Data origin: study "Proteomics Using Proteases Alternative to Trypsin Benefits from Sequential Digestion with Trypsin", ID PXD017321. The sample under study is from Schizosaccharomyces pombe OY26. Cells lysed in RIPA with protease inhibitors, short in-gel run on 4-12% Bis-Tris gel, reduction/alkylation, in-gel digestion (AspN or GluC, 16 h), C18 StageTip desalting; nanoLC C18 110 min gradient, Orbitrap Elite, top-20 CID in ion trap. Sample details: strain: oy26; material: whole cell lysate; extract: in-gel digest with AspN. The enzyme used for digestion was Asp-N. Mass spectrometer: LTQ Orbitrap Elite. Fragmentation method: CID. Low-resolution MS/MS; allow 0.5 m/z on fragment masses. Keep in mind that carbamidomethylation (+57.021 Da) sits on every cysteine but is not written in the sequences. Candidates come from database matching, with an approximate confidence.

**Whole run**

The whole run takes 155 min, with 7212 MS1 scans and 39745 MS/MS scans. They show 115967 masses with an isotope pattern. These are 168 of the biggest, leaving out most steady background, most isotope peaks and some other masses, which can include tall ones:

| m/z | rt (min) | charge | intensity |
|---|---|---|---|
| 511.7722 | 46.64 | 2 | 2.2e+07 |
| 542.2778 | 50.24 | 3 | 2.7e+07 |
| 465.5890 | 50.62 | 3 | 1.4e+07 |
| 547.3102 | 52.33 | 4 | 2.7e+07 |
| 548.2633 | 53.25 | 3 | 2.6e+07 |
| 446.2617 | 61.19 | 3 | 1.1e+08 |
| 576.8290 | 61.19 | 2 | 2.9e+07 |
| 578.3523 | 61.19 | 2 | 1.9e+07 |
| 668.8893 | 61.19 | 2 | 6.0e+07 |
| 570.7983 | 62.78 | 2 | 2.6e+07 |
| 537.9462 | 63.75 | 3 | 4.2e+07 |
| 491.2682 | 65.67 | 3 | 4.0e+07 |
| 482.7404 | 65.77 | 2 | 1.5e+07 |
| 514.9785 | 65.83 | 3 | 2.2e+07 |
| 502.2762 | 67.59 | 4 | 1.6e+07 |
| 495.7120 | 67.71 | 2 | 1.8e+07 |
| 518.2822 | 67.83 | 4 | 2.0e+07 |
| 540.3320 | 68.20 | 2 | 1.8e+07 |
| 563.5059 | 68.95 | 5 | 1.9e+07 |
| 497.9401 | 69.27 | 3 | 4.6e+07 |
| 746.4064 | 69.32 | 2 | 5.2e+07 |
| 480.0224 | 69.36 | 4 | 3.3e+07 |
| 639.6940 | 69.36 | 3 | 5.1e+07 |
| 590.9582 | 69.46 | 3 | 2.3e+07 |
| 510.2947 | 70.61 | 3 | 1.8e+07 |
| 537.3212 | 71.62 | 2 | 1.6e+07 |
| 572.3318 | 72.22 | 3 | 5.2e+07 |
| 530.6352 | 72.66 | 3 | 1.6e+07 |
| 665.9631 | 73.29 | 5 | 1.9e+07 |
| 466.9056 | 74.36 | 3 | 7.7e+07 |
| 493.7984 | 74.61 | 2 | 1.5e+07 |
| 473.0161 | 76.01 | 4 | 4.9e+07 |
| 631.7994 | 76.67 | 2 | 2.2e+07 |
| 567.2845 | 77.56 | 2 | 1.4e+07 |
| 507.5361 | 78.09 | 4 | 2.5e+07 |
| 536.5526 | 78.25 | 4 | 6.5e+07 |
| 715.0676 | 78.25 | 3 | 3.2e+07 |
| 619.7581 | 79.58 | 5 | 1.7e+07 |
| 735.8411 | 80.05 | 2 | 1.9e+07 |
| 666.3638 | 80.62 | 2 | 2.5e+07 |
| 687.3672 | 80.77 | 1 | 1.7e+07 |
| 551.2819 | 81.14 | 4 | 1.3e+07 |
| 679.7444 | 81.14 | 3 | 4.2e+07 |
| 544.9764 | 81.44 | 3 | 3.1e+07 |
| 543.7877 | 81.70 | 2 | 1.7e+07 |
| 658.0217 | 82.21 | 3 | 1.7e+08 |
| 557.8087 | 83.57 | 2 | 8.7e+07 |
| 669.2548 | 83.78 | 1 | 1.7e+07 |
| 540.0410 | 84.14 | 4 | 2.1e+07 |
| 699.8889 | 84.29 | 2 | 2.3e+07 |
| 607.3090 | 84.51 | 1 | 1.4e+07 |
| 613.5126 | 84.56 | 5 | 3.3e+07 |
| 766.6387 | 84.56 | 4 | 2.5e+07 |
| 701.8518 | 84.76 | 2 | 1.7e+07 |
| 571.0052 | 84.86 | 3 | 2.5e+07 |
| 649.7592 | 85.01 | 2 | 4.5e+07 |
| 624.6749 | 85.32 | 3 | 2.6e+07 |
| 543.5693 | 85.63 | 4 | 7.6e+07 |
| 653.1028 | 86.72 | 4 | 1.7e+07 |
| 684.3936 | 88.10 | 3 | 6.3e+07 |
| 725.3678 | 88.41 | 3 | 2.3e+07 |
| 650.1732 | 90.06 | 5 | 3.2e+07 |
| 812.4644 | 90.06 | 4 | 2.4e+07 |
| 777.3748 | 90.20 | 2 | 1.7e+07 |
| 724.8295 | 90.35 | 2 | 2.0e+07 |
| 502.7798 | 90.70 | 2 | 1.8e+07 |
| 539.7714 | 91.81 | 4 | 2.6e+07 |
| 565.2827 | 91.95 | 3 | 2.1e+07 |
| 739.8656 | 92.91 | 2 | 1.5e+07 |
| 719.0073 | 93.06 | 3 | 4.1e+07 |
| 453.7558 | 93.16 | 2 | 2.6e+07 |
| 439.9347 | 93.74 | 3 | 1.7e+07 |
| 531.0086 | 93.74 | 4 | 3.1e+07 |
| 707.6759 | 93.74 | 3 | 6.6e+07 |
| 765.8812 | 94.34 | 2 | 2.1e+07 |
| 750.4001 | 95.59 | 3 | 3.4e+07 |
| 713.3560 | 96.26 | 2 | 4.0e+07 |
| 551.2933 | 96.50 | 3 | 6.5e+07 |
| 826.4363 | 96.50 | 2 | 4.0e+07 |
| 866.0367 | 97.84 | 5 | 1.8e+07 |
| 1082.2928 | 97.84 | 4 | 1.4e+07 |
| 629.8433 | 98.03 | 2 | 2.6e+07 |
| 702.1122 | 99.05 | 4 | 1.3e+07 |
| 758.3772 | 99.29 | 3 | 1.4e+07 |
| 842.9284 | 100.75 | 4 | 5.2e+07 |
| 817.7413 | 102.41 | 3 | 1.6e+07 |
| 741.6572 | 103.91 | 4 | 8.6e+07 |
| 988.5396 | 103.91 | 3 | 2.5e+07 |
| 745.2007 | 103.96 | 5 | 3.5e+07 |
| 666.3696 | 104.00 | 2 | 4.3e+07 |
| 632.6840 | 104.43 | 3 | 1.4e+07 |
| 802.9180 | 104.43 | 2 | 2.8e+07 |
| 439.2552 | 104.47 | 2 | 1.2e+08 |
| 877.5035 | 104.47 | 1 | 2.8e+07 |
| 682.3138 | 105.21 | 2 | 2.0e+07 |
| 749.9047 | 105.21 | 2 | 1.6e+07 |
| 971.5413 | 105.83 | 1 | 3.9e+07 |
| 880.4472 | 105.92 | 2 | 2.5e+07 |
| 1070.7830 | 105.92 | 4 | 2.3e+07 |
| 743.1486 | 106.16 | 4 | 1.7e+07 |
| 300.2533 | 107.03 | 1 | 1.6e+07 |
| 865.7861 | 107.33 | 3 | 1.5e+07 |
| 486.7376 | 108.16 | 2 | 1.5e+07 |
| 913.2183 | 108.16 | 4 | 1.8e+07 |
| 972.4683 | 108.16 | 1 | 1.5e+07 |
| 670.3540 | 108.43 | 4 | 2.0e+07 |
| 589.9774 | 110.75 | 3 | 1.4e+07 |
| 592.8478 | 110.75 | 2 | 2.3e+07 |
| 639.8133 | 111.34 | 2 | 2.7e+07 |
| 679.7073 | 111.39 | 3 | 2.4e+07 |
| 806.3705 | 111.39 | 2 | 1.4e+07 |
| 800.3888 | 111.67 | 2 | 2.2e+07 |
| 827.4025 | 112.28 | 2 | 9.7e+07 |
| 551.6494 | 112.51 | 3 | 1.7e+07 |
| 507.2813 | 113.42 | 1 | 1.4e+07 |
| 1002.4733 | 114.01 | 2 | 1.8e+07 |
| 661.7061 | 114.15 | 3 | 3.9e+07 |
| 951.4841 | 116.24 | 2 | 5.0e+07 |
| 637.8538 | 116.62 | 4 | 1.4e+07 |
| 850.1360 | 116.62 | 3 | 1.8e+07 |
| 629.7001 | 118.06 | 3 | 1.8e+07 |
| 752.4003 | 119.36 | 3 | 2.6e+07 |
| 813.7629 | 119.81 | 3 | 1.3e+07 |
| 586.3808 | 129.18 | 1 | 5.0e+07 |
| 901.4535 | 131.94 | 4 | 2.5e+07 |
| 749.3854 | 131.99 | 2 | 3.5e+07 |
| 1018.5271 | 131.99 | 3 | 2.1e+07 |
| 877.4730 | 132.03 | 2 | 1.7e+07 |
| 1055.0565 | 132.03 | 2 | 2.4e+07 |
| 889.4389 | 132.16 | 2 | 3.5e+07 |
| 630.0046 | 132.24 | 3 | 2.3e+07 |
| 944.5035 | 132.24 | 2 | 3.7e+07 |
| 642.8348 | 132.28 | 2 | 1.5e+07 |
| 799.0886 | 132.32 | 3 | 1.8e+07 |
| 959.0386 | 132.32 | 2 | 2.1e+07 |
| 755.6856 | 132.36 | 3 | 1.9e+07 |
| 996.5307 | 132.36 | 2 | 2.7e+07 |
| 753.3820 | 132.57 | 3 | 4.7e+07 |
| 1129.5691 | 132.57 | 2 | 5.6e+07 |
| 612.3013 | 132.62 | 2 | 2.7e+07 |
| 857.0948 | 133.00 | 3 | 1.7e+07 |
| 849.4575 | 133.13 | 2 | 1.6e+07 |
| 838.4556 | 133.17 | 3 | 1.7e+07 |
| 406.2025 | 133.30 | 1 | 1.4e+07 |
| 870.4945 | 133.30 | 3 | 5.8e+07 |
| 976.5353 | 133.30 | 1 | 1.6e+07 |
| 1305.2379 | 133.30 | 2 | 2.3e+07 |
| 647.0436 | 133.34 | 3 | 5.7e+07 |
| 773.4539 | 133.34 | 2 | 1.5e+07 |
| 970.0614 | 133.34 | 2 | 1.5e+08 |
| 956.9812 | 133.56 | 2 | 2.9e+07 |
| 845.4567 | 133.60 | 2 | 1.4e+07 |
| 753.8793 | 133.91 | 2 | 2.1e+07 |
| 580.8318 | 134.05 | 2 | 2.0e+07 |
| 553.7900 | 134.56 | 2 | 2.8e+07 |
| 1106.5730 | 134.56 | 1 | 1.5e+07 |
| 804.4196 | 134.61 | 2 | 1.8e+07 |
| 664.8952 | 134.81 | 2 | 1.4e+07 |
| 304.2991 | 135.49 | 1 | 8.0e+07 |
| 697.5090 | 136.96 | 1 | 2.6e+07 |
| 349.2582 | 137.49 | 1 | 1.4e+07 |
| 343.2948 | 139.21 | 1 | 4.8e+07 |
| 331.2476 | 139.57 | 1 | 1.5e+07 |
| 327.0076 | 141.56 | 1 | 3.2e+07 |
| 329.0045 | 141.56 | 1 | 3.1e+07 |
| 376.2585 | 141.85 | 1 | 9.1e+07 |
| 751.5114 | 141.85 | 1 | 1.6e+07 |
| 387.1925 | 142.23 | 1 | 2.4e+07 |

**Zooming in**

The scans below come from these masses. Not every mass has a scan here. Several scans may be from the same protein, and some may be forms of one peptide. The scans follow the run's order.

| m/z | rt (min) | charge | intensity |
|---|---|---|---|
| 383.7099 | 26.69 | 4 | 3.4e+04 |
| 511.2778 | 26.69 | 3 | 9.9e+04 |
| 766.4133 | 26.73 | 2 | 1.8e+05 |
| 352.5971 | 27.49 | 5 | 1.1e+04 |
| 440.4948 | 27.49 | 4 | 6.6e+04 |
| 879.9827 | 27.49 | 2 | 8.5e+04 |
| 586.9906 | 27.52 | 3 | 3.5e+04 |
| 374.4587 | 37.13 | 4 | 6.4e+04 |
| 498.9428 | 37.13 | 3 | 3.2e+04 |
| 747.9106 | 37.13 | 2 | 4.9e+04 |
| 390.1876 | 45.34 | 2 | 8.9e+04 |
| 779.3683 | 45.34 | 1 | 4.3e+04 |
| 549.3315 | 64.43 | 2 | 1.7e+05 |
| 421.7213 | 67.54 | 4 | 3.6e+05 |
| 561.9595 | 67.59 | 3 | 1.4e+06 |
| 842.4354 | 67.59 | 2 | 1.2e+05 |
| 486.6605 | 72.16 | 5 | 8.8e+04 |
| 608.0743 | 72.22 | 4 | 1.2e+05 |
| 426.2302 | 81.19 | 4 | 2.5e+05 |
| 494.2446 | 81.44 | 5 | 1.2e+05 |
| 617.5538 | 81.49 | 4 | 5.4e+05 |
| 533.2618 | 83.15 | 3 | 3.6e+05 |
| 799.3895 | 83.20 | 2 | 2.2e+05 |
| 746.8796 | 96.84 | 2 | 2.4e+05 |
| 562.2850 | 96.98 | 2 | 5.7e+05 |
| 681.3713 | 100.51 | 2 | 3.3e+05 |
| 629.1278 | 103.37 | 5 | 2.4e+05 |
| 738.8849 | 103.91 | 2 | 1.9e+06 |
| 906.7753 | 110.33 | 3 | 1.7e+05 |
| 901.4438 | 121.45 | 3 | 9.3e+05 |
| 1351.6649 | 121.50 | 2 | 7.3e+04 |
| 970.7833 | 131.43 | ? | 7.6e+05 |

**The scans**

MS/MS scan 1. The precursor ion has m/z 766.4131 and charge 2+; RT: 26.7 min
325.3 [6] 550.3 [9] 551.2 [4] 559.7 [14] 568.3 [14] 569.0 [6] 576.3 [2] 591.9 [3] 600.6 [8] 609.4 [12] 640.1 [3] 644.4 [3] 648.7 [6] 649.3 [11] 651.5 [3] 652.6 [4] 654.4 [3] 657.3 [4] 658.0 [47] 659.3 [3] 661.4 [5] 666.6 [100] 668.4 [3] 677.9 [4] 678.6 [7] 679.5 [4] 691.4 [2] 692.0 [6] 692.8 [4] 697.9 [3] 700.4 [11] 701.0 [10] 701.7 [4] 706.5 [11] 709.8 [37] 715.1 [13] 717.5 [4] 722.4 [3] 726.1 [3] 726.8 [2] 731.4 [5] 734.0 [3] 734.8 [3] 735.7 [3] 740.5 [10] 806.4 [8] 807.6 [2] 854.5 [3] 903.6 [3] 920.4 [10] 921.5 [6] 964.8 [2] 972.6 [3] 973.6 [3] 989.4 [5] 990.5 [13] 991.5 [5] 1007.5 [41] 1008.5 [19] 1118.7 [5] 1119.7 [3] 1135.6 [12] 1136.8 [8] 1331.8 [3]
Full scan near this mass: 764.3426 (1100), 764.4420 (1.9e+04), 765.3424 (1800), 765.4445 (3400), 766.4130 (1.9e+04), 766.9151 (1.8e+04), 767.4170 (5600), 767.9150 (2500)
Peptide candidates:
1) LSPVKSNKQSSSRN - 99%
From: 3-isopropylmalate dehydratase (leu2, O14289)
Fragment annotation:
550.3 y5
806.4 y7
920.4 y8
1007.5 y9
1135.6 y10
568.3 y10++
1331.8 y12
666.6 y12++
709.8 y13++
854.5 b8
700.4 b13++
661.4 y6-NH3
989.4 y9-H2O
990.5 y9-NH3
551.2 y5 M+1
921.5 y8 M+1
991.5 y9-NH3 M+1
1008.5 y9 M+1

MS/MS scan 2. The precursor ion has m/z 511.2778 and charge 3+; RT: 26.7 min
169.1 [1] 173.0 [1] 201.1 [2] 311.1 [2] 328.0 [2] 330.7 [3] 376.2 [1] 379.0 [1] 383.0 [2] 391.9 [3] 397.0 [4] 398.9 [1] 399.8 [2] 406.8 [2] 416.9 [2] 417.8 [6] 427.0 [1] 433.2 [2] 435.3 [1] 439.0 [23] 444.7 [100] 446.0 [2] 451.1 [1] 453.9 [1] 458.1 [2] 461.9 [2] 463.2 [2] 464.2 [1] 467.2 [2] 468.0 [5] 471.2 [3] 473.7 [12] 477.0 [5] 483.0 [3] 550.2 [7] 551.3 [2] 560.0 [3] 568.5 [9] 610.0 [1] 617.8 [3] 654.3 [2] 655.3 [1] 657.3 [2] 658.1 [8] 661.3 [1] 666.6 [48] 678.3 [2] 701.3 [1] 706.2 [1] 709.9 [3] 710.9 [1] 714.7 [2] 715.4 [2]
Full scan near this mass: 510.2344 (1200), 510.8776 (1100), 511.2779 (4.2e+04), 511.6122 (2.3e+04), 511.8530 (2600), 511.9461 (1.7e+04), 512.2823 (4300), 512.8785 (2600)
Same neutral mass as scan 1, in a different charge state and at about the same time. Shared peaks include that scan's y5, y10++, y12++ and y13++.
Peptide candidates:
1) LSPVKSNKQSSSRN - 99%
From: 3-isopropylmalate dehydratase (leu2, O14289)
Fragment annotation:
463.2 y4
550.2 y5
678.3 y6
568.5 y10++
617.8 y11++
666.6 y12++
444.7 y12+++
709.9 y13++
473.7 y13+++
439.0 y12-NH3+++ or y12-H2O+++
551.3 y5 M+1

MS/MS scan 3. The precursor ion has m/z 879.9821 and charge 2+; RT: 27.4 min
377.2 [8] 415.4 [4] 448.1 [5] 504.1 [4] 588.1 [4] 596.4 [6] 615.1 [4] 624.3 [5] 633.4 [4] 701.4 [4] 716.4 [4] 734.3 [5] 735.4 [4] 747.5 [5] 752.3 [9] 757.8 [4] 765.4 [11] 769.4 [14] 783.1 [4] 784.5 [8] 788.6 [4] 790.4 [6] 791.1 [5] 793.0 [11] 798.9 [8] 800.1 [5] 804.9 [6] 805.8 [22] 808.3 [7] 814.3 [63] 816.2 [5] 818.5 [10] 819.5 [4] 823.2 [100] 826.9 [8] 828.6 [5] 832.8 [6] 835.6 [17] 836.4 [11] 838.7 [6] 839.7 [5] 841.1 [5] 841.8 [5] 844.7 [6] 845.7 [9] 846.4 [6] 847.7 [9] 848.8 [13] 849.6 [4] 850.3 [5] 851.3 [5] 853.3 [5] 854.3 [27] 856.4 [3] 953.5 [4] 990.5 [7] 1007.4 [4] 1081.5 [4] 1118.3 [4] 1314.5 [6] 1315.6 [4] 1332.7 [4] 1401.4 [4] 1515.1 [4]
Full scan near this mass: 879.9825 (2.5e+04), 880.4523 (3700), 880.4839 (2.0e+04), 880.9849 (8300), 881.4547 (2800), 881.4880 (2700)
Against scan 1, this peptide measures about 227.14 Da heavier. The peaks in common include that scan's y9. Moved by the same mass, divided by the ion's charge: scan 1's b8 to 1081.5 (b10 here), b13++ to 814.3 (b15++ here).
Peptide candidates:
1) ARLSPVKSNKQSSSRN - 99%
From: 3-isopropylmalate dehydratase (leu2, O14289)
Fragment annotation:
1007.4 y9
624.3 b6
752.3 b7
953.5 b9
1081.5 b10
814.3 b15++
990.5 y9-NH3
835.6 y15-H2O++
596.4 a6

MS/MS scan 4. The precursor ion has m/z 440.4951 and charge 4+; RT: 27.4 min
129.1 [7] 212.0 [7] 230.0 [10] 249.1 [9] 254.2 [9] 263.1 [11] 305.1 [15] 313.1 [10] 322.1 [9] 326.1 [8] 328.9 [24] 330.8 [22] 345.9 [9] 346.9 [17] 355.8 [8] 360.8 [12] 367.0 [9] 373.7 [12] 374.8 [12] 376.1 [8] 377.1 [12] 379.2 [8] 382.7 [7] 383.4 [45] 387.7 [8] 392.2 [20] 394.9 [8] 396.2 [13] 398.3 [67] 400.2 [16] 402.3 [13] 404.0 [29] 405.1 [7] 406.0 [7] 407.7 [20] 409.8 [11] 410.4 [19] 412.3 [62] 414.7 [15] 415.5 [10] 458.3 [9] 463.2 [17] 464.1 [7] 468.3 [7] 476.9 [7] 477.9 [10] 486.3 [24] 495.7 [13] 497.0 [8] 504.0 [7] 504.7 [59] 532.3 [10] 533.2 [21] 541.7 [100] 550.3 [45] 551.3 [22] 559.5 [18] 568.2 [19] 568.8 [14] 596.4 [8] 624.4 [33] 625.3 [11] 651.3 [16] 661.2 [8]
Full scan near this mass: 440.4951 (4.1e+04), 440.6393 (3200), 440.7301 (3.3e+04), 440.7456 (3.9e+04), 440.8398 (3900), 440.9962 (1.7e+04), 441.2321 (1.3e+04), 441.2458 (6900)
Relative to scan 2, this peptide measures about 227.14 Da heavier. The peaks in common include that scan's y4, y5 and y10++.
Peptide candidates:
1) ARLSPVKSNKQSSSRN - 99%
From: 3-isopropylmalate dehydratase (leu2, O14289)
Fragment annotation:
376.1 y3
463.2 y4
550.3 y5
504.7 y9++
568.2 y10++
412.3 y11+++
624.4 b6
541.7 b10++
464.1 y4 M+1
551.3 y5 M+1
625.3 b6 M+1

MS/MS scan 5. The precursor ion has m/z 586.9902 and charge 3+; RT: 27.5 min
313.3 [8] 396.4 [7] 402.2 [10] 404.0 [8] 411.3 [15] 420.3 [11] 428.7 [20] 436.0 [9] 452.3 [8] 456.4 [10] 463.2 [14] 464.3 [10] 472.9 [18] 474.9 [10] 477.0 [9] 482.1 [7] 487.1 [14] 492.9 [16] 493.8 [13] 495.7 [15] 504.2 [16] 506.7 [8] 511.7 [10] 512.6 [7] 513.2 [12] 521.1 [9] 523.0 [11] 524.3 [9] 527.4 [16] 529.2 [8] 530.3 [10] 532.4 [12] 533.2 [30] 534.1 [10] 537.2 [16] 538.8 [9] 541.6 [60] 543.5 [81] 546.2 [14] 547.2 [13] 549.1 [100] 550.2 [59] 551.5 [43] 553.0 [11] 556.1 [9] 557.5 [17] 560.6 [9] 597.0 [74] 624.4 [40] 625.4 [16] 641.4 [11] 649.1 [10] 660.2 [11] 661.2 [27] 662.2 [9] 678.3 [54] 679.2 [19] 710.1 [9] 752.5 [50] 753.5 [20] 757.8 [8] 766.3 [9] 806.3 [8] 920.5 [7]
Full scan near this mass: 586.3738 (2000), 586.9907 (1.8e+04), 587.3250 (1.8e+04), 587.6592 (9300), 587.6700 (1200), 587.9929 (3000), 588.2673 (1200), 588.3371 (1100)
Same neutral mass as scan 4, in a different charge state and at about the same time. Recurring here: that scan's b6, b10++, y4 and y5.
Peptide candidates:
1) ARLSPVKSNKQSSSRN - 99%
From: 3-isopropylmalate dehydratase (leu2, O14289)
Fragment annotation:
463.2 y4
550.2 y5
678.3 y6
806.3 y7
920.5 y8
504.2 y9++
766.3 y14++
624.4 b6
752.5 b7
420.3 b8++
541.6 b10++
649.1 b12++
533.2 y5-NH3
660.2 y6-H2O
661.2 y6-NH3
313.3 a3
534.1 y5-NH3 M+1
625.4 b6 M+1
662.2 y6-NH3 M+1
679.2 y6 M+1
753.5 b7 M+1

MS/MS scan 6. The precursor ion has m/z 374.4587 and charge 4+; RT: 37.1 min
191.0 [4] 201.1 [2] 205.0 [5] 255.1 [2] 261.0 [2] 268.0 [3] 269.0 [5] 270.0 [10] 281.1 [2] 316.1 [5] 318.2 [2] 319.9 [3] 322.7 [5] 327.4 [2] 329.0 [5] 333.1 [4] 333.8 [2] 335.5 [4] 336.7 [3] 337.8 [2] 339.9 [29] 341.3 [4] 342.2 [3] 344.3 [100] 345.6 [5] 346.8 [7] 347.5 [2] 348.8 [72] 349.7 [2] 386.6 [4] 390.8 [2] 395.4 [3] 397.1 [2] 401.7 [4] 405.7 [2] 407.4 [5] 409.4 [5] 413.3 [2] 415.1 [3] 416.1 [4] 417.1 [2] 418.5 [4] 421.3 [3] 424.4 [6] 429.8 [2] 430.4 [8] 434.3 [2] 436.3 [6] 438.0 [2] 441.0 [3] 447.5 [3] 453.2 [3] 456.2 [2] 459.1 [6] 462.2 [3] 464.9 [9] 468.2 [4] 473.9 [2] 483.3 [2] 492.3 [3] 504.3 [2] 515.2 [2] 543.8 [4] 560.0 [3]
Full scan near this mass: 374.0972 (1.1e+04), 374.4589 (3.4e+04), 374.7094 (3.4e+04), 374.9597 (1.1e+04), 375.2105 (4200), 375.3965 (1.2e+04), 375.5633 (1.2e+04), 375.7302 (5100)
Peptide candidates:
1) DRHGTGRIPKTSIG - 99%
From: Myosin regulatory light chain cdc4 (cdc4, Q09196)
Fragment annotation:
464.9 y9++
344.3 y10+++
430.4 b12-H2O+++

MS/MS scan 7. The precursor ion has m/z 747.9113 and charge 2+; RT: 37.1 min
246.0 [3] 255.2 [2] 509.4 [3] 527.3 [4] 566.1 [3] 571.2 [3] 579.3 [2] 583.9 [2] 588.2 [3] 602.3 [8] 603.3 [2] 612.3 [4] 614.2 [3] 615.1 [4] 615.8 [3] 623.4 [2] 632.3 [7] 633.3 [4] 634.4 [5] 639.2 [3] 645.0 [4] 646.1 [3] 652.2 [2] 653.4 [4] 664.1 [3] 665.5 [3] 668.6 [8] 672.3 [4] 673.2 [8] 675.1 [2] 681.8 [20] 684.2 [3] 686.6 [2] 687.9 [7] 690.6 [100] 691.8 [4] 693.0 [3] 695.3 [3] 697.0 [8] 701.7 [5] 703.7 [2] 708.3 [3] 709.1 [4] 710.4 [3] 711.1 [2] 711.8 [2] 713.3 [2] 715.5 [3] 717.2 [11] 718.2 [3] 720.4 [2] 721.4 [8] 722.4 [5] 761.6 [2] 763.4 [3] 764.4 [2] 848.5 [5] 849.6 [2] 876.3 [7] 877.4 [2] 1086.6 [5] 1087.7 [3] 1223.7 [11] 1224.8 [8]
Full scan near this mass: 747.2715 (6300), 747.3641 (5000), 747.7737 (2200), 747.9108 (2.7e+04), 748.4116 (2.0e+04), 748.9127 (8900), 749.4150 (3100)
Peptide candidates:
1) DRHGTGRIPKTSIG - 99%
From: Myosin regulatory light chain cdc4 (cdc4, Q09196)
Fragment annotation:
602.3 y6
715.5 y7
1086.6 y11
1223.7 y12
690.6 y13++
255.2 b2-NH3
763.4 b7-NH3
681.8 y13-H2O++ or y13-NH3++
603.3 y6 M+1
1087.7 y11 M+1
1224.8 y12 M+1

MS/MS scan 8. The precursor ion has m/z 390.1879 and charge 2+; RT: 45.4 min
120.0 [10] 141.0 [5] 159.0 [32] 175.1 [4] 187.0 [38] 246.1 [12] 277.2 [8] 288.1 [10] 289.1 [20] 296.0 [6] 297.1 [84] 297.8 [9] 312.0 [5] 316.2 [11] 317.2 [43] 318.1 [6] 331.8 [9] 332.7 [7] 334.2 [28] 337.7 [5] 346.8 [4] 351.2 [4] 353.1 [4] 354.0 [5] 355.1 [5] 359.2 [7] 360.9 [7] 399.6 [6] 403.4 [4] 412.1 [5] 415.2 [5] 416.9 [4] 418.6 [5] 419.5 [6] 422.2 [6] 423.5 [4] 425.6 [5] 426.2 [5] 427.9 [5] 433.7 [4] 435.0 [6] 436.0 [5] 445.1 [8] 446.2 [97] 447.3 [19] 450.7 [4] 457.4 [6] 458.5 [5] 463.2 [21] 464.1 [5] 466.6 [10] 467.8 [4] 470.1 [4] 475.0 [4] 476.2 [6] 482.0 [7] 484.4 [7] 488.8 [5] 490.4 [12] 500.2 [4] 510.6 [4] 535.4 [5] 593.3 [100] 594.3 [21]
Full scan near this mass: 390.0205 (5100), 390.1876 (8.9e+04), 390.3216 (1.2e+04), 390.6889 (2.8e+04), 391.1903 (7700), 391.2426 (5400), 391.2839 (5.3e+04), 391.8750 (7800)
Peptide candidates:
1) DAFEAAR - 99%
From: 3-isopropylmalate dehydratase (leu2, O14289)
Fragment annotation:
175.1 y1
246.1 y2
317.2 y3
446.2 y4
593.3 y5
297.1 y5++
187.0 b2
334.2 b3
463.2 b4
288.1 y5-H2O++
316.2 b3-H2O
159.0 a2
120.0 imm. F
447.3 y4 M+1
464.1 b4 M+1
594.3 y5 M+1

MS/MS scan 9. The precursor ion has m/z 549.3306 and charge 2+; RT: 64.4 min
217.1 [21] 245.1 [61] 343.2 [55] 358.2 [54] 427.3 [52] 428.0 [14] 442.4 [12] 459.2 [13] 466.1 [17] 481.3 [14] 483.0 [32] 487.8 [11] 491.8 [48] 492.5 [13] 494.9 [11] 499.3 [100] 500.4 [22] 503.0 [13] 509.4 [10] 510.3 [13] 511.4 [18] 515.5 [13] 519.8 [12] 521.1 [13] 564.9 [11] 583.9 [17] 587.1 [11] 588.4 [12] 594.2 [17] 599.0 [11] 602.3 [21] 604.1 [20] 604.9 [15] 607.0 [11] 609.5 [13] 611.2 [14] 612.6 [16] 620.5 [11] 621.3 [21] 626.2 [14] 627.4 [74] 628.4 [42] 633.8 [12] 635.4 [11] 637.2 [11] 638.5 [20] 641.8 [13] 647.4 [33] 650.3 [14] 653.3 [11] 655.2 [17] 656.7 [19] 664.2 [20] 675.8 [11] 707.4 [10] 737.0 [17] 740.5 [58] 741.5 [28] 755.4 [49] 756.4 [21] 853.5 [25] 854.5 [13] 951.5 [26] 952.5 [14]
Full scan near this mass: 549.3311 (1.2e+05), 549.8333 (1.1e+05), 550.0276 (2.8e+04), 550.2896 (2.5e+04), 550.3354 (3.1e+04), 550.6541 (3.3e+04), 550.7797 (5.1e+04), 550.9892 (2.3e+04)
Peptide candidates:
1) DELLKGVPVK - 99%
From: Myosin regulatory light chain cdc4 (cdc4, Q09196)
Fragment annotation:
343.2 y3
442.4 y4
499.3 y5
627.4 y6
740.5 y7
853.5 y8
427.3 y8++
491.8 y9++
245.1 b2
358.2 b3
755.4 b7
951.5 b9
217.1 a2
500.4 y5 M+1
741.5 y7 M+1
756.4 b7 M+1
854.5 y8 M+1
952.5 b9 M+1

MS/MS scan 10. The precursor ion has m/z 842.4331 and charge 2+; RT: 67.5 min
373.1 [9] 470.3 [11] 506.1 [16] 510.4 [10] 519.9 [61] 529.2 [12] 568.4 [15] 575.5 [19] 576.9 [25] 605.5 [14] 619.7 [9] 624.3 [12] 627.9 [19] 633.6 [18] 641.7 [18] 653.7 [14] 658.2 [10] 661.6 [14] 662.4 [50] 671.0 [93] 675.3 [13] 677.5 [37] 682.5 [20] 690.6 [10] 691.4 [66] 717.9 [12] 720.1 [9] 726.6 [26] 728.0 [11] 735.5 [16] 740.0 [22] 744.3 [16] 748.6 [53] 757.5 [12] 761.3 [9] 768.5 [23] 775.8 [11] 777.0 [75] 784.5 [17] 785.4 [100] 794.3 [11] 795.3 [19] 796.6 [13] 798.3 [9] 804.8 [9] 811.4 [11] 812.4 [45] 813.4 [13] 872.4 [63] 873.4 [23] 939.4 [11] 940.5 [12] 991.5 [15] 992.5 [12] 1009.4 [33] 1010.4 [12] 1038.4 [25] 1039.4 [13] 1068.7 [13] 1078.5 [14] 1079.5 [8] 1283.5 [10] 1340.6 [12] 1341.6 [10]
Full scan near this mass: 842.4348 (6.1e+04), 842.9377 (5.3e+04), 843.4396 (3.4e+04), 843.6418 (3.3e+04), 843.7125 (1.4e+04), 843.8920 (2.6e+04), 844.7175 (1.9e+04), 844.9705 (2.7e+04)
Peptide candidates:
1) DVEPFRKHCLVNGL - 99%
From: 3-isopropylmalate dehydratase (leu2, O14289)
Fragment annotation:
675.3 y6
812.4 y7
940.5 y8
1340.6 y11
671.0 y11++
735.5 y12++
785.4 y13++
744.3 b6
872.4 b7
1009.4 b8
691.4 b11++
748.6 b12++
777.0 b13++
658.2 y6-NH3
991.5 b8-H2O
813.4 y7 M+1
873.4 b7 M+1
1010.4 b8 M+1
1341.6 y11 M+1

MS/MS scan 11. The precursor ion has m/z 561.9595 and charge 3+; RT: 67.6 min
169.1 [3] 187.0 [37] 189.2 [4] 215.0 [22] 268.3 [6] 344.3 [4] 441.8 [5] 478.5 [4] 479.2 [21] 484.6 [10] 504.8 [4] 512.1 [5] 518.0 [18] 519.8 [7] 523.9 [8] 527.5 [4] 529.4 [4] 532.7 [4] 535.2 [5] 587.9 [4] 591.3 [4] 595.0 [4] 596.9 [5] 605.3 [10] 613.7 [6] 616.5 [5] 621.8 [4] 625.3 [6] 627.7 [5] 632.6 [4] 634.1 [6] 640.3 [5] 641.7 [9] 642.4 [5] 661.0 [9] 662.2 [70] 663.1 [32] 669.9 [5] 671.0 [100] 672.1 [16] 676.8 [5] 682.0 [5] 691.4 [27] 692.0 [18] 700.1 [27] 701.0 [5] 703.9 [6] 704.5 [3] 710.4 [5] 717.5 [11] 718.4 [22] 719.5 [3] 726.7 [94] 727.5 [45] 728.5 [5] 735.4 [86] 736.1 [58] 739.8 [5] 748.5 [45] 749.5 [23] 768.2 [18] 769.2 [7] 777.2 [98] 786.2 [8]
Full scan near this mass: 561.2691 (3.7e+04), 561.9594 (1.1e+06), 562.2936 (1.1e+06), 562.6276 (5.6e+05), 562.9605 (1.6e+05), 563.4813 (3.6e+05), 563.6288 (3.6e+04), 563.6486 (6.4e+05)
The same neutral mass as scan 10, in a different charge state and at about the same time. The peaks in common include scan 10's b11++, b12++, b13++, y11++ and y12++.
Peptide candidates:
1) DVEPFRKHCLVNGL - 99%
From: 3-isopropylmalate dehydratase (leu2, O14289)
Fragment annotation:
189.2 y2
671.0 y11++
735.4 y12++
523.9 y13+++
215.0 b2
344.3 b3
641.7 b10++
691.4 b11++
748.5 b12++
777.2 b13++
187.0 a2

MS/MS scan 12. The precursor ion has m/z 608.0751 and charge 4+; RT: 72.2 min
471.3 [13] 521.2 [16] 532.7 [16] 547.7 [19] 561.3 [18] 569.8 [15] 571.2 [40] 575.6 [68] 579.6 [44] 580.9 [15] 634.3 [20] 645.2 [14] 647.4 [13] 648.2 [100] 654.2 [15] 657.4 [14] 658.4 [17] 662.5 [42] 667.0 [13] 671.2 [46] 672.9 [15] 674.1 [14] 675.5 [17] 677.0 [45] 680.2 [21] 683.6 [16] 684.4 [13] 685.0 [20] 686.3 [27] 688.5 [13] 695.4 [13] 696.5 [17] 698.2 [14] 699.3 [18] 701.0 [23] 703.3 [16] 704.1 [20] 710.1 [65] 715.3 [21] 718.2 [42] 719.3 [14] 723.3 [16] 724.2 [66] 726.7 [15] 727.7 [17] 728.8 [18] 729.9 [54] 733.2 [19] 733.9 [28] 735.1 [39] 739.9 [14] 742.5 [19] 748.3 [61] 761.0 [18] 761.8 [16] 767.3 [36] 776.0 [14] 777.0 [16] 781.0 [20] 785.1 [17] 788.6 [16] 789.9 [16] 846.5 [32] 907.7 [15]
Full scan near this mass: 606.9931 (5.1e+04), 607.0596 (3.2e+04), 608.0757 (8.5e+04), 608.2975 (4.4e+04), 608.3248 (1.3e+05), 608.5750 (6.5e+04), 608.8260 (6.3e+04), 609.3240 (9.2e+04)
Compared with scan 10, the neutral mass is about 745.42 Da heavier. Shared peaks include that scan's y6, y11++ and y13++.
Peptide candidates:
1) DKQVKFDVEPFRKHCLVNGL - 90%
From: 3-isopropylmalate dehydratase (leu2, O14289)
Fragment annotation:
675.5 y6
671.2 y11++
785.1 y13++
471.3 b4
677.0 b16+++

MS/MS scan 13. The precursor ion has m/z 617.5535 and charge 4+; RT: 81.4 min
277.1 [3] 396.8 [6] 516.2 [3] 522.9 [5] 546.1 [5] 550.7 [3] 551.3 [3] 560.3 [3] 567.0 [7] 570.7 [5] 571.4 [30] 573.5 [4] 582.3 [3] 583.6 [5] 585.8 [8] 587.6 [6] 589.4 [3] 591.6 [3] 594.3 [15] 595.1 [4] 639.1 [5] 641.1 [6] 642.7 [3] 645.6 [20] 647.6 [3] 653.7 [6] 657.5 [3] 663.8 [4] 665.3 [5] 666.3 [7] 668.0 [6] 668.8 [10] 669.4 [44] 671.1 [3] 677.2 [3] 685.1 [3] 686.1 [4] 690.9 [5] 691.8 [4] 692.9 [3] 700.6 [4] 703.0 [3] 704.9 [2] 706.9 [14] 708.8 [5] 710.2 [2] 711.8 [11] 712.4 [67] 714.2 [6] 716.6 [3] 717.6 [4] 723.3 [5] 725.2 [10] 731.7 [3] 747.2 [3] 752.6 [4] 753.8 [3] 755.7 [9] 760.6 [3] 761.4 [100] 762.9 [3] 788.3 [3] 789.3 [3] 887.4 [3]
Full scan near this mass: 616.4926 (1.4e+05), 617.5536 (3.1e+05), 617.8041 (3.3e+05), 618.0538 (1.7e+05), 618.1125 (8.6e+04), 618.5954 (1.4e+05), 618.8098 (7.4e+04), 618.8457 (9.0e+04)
Peptide candidates:
1) DAFEAAREENFPWMNIKRSR - 90%
From: 3-isopropylmalate dehydratase (leu2, O14289)
Fragment annotation:
594.3 y9++
725.2 y11++
645.6 y15+++
669.4 y16+++
712.4 y17+++
761.4 b7

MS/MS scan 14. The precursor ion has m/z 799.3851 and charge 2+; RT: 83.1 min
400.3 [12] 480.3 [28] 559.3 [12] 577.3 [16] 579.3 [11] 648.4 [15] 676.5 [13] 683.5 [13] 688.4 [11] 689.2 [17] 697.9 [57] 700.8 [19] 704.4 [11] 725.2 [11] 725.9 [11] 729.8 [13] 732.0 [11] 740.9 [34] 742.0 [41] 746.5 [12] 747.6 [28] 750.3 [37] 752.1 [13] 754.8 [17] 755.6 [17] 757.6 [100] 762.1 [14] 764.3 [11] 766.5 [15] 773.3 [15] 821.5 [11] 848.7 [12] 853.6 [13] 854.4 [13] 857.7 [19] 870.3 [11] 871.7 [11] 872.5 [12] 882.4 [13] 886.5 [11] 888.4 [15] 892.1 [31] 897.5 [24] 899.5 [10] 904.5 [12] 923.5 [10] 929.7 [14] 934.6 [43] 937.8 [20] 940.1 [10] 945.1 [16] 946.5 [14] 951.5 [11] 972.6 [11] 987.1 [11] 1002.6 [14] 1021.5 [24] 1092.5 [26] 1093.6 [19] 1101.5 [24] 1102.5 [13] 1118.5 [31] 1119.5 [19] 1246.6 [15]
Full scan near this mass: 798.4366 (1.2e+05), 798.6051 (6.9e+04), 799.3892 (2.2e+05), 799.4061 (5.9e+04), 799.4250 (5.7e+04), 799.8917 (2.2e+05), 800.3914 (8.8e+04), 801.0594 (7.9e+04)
Peptide candidates:
1) DMMKAAENQVKFSV - 90%
From: 3-isopropylmalate dehydratase (leu2, O14289)
Fragment annotation:
480.3 y4
579.3 y5
821.5 y7
1021.5 y9
1092.5 y10
676.5 y12++
742.0 y13++
577.3 b5
648.4 b6
1118.5 b10
1246.6 b11
740.9 b13++
559.3 b5-H2O
1101.5 b10-NH3
1093.6 y10 M+1
1102.5 b10-NH3 M+1
1119.5 b10 M+1

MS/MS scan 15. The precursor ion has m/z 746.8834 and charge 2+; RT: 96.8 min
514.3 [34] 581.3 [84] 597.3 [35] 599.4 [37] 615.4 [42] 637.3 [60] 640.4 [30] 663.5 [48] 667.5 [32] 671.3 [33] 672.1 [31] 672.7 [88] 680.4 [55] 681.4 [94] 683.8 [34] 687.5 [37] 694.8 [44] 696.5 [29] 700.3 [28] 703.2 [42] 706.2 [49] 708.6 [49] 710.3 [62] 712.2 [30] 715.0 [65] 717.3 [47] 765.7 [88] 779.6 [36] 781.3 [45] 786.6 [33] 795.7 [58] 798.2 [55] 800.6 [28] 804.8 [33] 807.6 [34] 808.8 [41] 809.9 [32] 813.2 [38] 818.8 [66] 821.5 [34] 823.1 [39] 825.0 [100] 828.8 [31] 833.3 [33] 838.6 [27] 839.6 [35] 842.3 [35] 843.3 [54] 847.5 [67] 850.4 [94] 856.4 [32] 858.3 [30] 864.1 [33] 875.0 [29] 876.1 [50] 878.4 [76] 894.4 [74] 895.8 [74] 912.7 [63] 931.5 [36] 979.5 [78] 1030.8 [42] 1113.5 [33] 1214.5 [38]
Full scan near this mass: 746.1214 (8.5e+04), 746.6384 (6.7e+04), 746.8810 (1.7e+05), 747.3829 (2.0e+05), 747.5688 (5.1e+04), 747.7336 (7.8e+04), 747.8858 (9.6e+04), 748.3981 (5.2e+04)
Peptide candidates:
1) DDIGLTLQKETM(+15.99)I - 99%
From: 3-isopropylmalate dehydratase (leu2, O14289)
Fragment annotation:
637.3 y5
878.4 y7
979.5 y8
514.3 b5
856.4 b8
1113.5 b10
1214.5 b11
838.6 b8-H2O
700.3 a7

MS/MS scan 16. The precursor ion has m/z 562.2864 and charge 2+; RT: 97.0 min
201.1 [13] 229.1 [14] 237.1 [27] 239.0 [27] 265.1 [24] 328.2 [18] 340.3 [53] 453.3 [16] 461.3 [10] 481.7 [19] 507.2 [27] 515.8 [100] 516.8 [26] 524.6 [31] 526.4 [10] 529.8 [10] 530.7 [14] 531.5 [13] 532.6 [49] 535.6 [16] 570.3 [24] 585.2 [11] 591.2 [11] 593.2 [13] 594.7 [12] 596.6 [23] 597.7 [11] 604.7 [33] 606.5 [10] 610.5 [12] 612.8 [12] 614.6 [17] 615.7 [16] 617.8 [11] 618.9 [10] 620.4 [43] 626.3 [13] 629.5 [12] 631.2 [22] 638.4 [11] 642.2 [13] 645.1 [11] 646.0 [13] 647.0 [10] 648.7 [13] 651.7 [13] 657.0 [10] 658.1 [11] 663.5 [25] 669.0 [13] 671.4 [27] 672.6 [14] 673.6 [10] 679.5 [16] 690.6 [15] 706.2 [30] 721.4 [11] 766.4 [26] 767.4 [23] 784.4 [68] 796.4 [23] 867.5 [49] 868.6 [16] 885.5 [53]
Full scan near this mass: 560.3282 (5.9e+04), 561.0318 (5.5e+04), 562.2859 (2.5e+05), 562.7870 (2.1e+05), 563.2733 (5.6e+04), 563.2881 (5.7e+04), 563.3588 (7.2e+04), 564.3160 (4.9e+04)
Peptide candidates:
1) DLVNQTITYG - 99%
From: 3-isopropylmalate dehydratase (leu2, O14289)
Fragment annotation:
239.0 y2
340.3 y3
453.3 y4
796.4 y7
229.1 b2
328.2 b3
570.3 b5
671.4 b6
784.4 b7
885.5 b8
766.4 b7-H2O
867.5 b8-H2O
201.1 a2
868.6 b8-H2O M+1

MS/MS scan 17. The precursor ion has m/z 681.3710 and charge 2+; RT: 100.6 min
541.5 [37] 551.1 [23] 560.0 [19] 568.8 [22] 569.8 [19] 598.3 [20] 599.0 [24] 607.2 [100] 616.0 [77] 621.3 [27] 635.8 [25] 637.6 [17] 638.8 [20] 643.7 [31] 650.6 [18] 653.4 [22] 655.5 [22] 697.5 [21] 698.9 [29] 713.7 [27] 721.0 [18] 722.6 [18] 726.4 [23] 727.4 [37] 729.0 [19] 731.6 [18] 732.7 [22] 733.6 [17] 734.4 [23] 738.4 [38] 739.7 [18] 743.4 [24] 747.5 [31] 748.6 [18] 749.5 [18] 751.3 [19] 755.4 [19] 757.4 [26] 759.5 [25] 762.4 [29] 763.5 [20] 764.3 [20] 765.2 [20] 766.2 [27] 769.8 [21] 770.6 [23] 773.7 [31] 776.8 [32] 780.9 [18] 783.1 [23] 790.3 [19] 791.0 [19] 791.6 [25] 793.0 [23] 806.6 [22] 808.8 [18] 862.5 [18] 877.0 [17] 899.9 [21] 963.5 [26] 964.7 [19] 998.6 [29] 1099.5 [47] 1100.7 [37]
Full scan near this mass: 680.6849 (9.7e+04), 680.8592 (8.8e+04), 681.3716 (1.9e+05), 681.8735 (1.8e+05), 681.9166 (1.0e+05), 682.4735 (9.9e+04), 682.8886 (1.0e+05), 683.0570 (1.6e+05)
Peptide candidates:
1) DIGLTLQKETMI - 99%
From: 3-isopropylmalate dehydratase (leu2, O14289)
Fragment annotation:
621.3 y5
862.5 y7
963.5 y8
998.6 b9
1099.5 b10
616.0 b11++
1100.7 b10 M+1

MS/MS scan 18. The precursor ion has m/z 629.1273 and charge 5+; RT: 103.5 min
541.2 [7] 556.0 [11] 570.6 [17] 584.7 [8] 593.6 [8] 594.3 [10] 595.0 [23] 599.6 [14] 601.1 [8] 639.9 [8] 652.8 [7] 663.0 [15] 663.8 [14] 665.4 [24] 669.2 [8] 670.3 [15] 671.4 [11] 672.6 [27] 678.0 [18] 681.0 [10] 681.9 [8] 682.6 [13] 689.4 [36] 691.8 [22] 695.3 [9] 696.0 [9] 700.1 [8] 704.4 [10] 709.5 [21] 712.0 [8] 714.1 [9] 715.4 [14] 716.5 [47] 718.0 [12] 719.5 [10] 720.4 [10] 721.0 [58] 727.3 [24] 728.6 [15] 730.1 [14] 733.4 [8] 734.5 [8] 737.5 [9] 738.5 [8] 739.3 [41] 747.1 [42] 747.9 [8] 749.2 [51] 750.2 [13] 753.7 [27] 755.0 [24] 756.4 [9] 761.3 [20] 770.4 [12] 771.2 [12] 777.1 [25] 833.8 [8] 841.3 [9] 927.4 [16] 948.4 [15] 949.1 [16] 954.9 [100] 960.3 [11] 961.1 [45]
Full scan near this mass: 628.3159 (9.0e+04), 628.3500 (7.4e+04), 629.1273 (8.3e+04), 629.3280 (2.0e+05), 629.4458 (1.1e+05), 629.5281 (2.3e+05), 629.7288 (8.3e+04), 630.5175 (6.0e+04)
Peptide candidates:
1) DVEPFRKHCLVNGLDDIGLTLQKETMI - 90%
From: 3-isopropylmalate dehydratase (leu2, O14289)
Fragment annotation:
749.2 y6
739.3 y13++
777.1 b13++
689.4 b18+++
750.2 y6 M+1

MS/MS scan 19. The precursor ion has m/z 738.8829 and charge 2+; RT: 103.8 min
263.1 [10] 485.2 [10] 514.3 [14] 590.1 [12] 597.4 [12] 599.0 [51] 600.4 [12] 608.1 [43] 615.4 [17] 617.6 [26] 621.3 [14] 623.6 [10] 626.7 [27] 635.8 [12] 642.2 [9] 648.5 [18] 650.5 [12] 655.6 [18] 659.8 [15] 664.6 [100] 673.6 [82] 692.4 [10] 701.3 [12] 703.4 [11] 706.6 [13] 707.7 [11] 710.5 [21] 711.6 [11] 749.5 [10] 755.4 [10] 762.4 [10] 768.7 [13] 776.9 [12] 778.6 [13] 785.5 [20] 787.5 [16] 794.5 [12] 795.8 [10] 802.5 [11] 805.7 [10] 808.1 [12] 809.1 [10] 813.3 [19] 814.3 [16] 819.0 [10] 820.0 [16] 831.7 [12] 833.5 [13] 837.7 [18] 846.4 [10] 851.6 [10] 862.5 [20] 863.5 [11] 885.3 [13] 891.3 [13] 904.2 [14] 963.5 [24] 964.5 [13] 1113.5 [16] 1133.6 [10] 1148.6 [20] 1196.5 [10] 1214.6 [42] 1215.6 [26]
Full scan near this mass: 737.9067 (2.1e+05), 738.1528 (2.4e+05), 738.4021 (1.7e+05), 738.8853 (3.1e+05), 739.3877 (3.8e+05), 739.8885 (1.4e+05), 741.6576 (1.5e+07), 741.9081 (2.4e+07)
Against scan 15, the neutral mass is about 16.00 Da lighter. The peaks in common include scan 15's b5, b10 and b11. Moved by the same mass: scan 15's y5 to 621.3, y7 to 862.5, y8 to 963.5.
Peptide candidates:
1) DDIGLTLQKETMI - 99%
From: 3-isopropylmalate dehydratase (leu2, O14289)
Fragment annotation:
263.1 y2
621.3 y5
749.5 y6
862.5 y7
963.5 y8
1133.6 y10
514.3 b5
615.4 b6
1113.5 b10
1214.6 b11
608.1 b11++
673.6 b12++
710.5 b7-H2O
599.0 b11-H2O++
664.6 b12-H2O++
711.6 b7-H2O M+1
863.5 y7 M+1
964.5 y8 M+1
1215.6 b11 M+1

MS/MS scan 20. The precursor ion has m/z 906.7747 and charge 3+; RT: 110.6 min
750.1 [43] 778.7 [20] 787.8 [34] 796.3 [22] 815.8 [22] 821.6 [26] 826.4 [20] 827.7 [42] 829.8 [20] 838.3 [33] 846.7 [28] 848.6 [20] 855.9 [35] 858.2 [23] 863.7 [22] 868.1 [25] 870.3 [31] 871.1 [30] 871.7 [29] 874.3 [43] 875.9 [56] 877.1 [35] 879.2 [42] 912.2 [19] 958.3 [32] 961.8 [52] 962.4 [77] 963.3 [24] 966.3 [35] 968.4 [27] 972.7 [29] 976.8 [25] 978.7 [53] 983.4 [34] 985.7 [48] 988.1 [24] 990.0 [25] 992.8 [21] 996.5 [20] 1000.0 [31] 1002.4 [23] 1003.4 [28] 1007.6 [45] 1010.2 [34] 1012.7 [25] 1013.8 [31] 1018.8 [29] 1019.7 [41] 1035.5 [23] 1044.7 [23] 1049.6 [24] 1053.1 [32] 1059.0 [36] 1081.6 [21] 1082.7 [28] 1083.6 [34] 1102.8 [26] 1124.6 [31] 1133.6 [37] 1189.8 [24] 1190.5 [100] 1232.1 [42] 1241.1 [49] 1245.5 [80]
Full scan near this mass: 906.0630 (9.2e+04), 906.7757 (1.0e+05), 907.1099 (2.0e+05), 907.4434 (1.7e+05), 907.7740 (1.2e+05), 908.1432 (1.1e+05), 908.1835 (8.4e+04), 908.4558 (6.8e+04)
Peptide candidates:
1) DMM(+15.99)KAAENQVKFSVDLVNQTITYG - 45%
2) DM(+15.99)MKAAENQVKFSVDLVNQTITYG - 45%
From: 3-isopropylmalate dehydratase (leu2, O14289)
Fragment annotation, taking the likeliest candidate:
796.3 y7
1035.5 b9
855.9 b15++
962.4 b17++
1133.6 b20++
1190.5 b21++
1241.1 b22++

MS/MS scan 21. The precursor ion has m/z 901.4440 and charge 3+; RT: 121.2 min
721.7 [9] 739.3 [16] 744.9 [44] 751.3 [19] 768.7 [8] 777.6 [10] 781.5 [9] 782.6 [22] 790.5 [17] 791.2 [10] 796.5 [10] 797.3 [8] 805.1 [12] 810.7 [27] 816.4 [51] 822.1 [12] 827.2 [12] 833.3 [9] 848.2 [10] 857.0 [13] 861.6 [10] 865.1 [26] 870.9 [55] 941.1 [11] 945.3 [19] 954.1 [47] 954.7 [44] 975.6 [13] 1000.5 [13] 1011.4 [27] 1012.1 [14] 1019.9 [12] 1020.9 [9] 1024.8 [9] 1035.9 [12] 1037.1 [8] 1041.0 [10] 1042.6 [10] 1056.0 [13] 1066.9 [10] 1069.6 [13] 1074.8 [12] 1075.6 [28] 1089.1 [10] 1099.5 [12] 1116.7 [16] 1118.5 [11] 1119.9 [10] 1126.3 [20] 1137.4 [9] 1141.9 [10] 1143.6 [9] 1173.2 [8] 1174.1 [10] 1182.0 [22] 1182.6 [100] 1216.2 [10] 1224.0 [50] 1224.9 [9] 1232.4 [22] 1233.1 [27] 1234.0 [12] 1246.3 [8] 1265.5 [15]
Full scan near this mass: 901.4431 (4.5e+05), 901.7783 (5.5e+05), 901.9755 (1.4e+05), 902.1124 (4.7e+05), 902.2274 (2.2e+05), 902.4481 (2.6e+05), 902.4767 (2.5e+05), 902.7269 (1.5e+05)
Peptide candidates:
1) DMMKAAENQVKFSVDLVNQTITYG - 90%
From: 3-isopropylmalate dehydratase (leu2, O14289)
Fragment annotation:
796.5 y7
1118.5 b10
790.5 b14++
848.2 b15++
954.1 b17++

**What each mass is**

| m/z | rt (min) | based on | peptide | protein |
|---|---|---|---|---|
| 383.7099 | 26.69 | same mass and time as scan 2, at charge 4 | LSPVKSNKQSSSRN | leu2 |
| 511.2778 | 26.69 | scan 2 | LSPVKSNKQSSSRN | leu2 |
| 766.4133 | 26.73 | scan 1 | LSPVKSNKQSSSRN | leu2 |
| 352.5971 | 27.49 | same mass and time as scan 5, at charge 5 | ARLSPVKSNKQSSSRN | leu2 |
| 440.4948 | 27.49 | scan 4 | ARLSPVKSNKQSSSRN | leu2 |
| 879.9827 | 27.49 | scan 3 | ARLSPVKSNKQSSSRN | leu2 |
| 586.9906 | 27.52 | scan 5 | ARLSPVKSNKQSSSRN | leu2 |
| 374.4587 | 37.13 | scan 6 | DRHGTGRIPKTSIG | cdc4 |
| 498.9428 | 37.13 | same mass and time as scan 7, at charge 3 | DRHGTGRIPKTSIG | cdc4 |
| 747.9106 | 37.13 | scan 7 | DRHGTGRIPKTSIG | cdc4 |
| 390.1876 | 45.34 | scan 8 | DAFEAAR | leu2 |
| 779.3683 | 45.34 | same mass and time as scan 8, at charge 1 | DAFEAAR | leu2 |
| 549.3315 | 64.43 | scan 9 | DELLKGVPVK | cdc4 |
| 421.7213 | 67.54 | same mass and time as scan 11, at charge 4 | DVEPFRKHCLVNGL | leu2 |
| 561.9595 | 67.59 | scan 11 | DVEPFRKHCLVNGL | leu2 |
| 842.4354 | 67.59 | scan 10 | DVEPFRKHCLVNGL | leu2 |
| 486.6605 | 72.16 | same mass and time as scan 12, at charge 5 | DKQVKFDVEPFRKHCLVNGL | leu2 |
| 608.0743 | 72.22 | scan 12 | DKQVKFDVEPFRKHCLVNGL | leu2 |
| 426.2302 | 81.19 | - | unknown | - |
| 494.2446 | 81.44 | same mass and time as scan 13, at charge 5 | DAFEAAREENFPWMNIKRSR | leu2 |
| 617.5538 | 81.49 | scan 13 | DAFEAAREENFPWMNIKRSR | leu2 |
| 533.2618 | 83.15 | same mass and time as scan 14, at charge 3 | DMMKAAENQVKFSV | leu2 |
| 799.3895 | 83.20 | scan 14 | DMMKAAENQVKFSV | leu2 |
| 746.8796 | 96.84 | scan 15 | DDIGLTLQKETM(+15.99)I | leu2 |
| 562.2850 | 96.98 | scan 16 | DLVNQTITYG | leu2 |
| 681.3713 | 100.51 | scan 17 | DIGLTLQKETMI | leu2 |
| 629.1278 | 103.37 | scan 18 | DVEPFRKHCLVNGLDDIGLTLQKETMI | leu2 |
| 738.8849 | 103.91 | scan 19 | DDIGLTLQKETMI | leu2 |
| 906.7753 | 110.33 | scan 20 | DMM(+15.99)KAAENQVKFSVDLVNQTITYG (site uncertain) | leu2 |
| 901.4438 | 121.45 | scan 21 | DMMKAAENQVKFSVDLVNQTITYG | leu2 |
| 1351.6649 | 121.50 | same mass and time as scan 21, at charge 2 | DMMKAAENQVKFSVDLVNQTITYG | leu2 |
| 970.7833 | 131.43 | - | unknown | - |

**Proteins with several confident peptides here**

- Scans 1, 2, 3, 4, 5, 8, 10, 11, 12, 13, 14, 15, 16, 17, 18, 19, 20 and 21: 12 peptides of 3-isopropylmalate dehydratase (leu2, O14289). These scans cover residues 664-756 of its 758 residues.
- Scans 6, 7 and 9: 2 peptides of Myosin regulatory light chain cdc4 (cdc4, Q09196). These scans cover residues 16-29 and 116-125 of its 141 residues.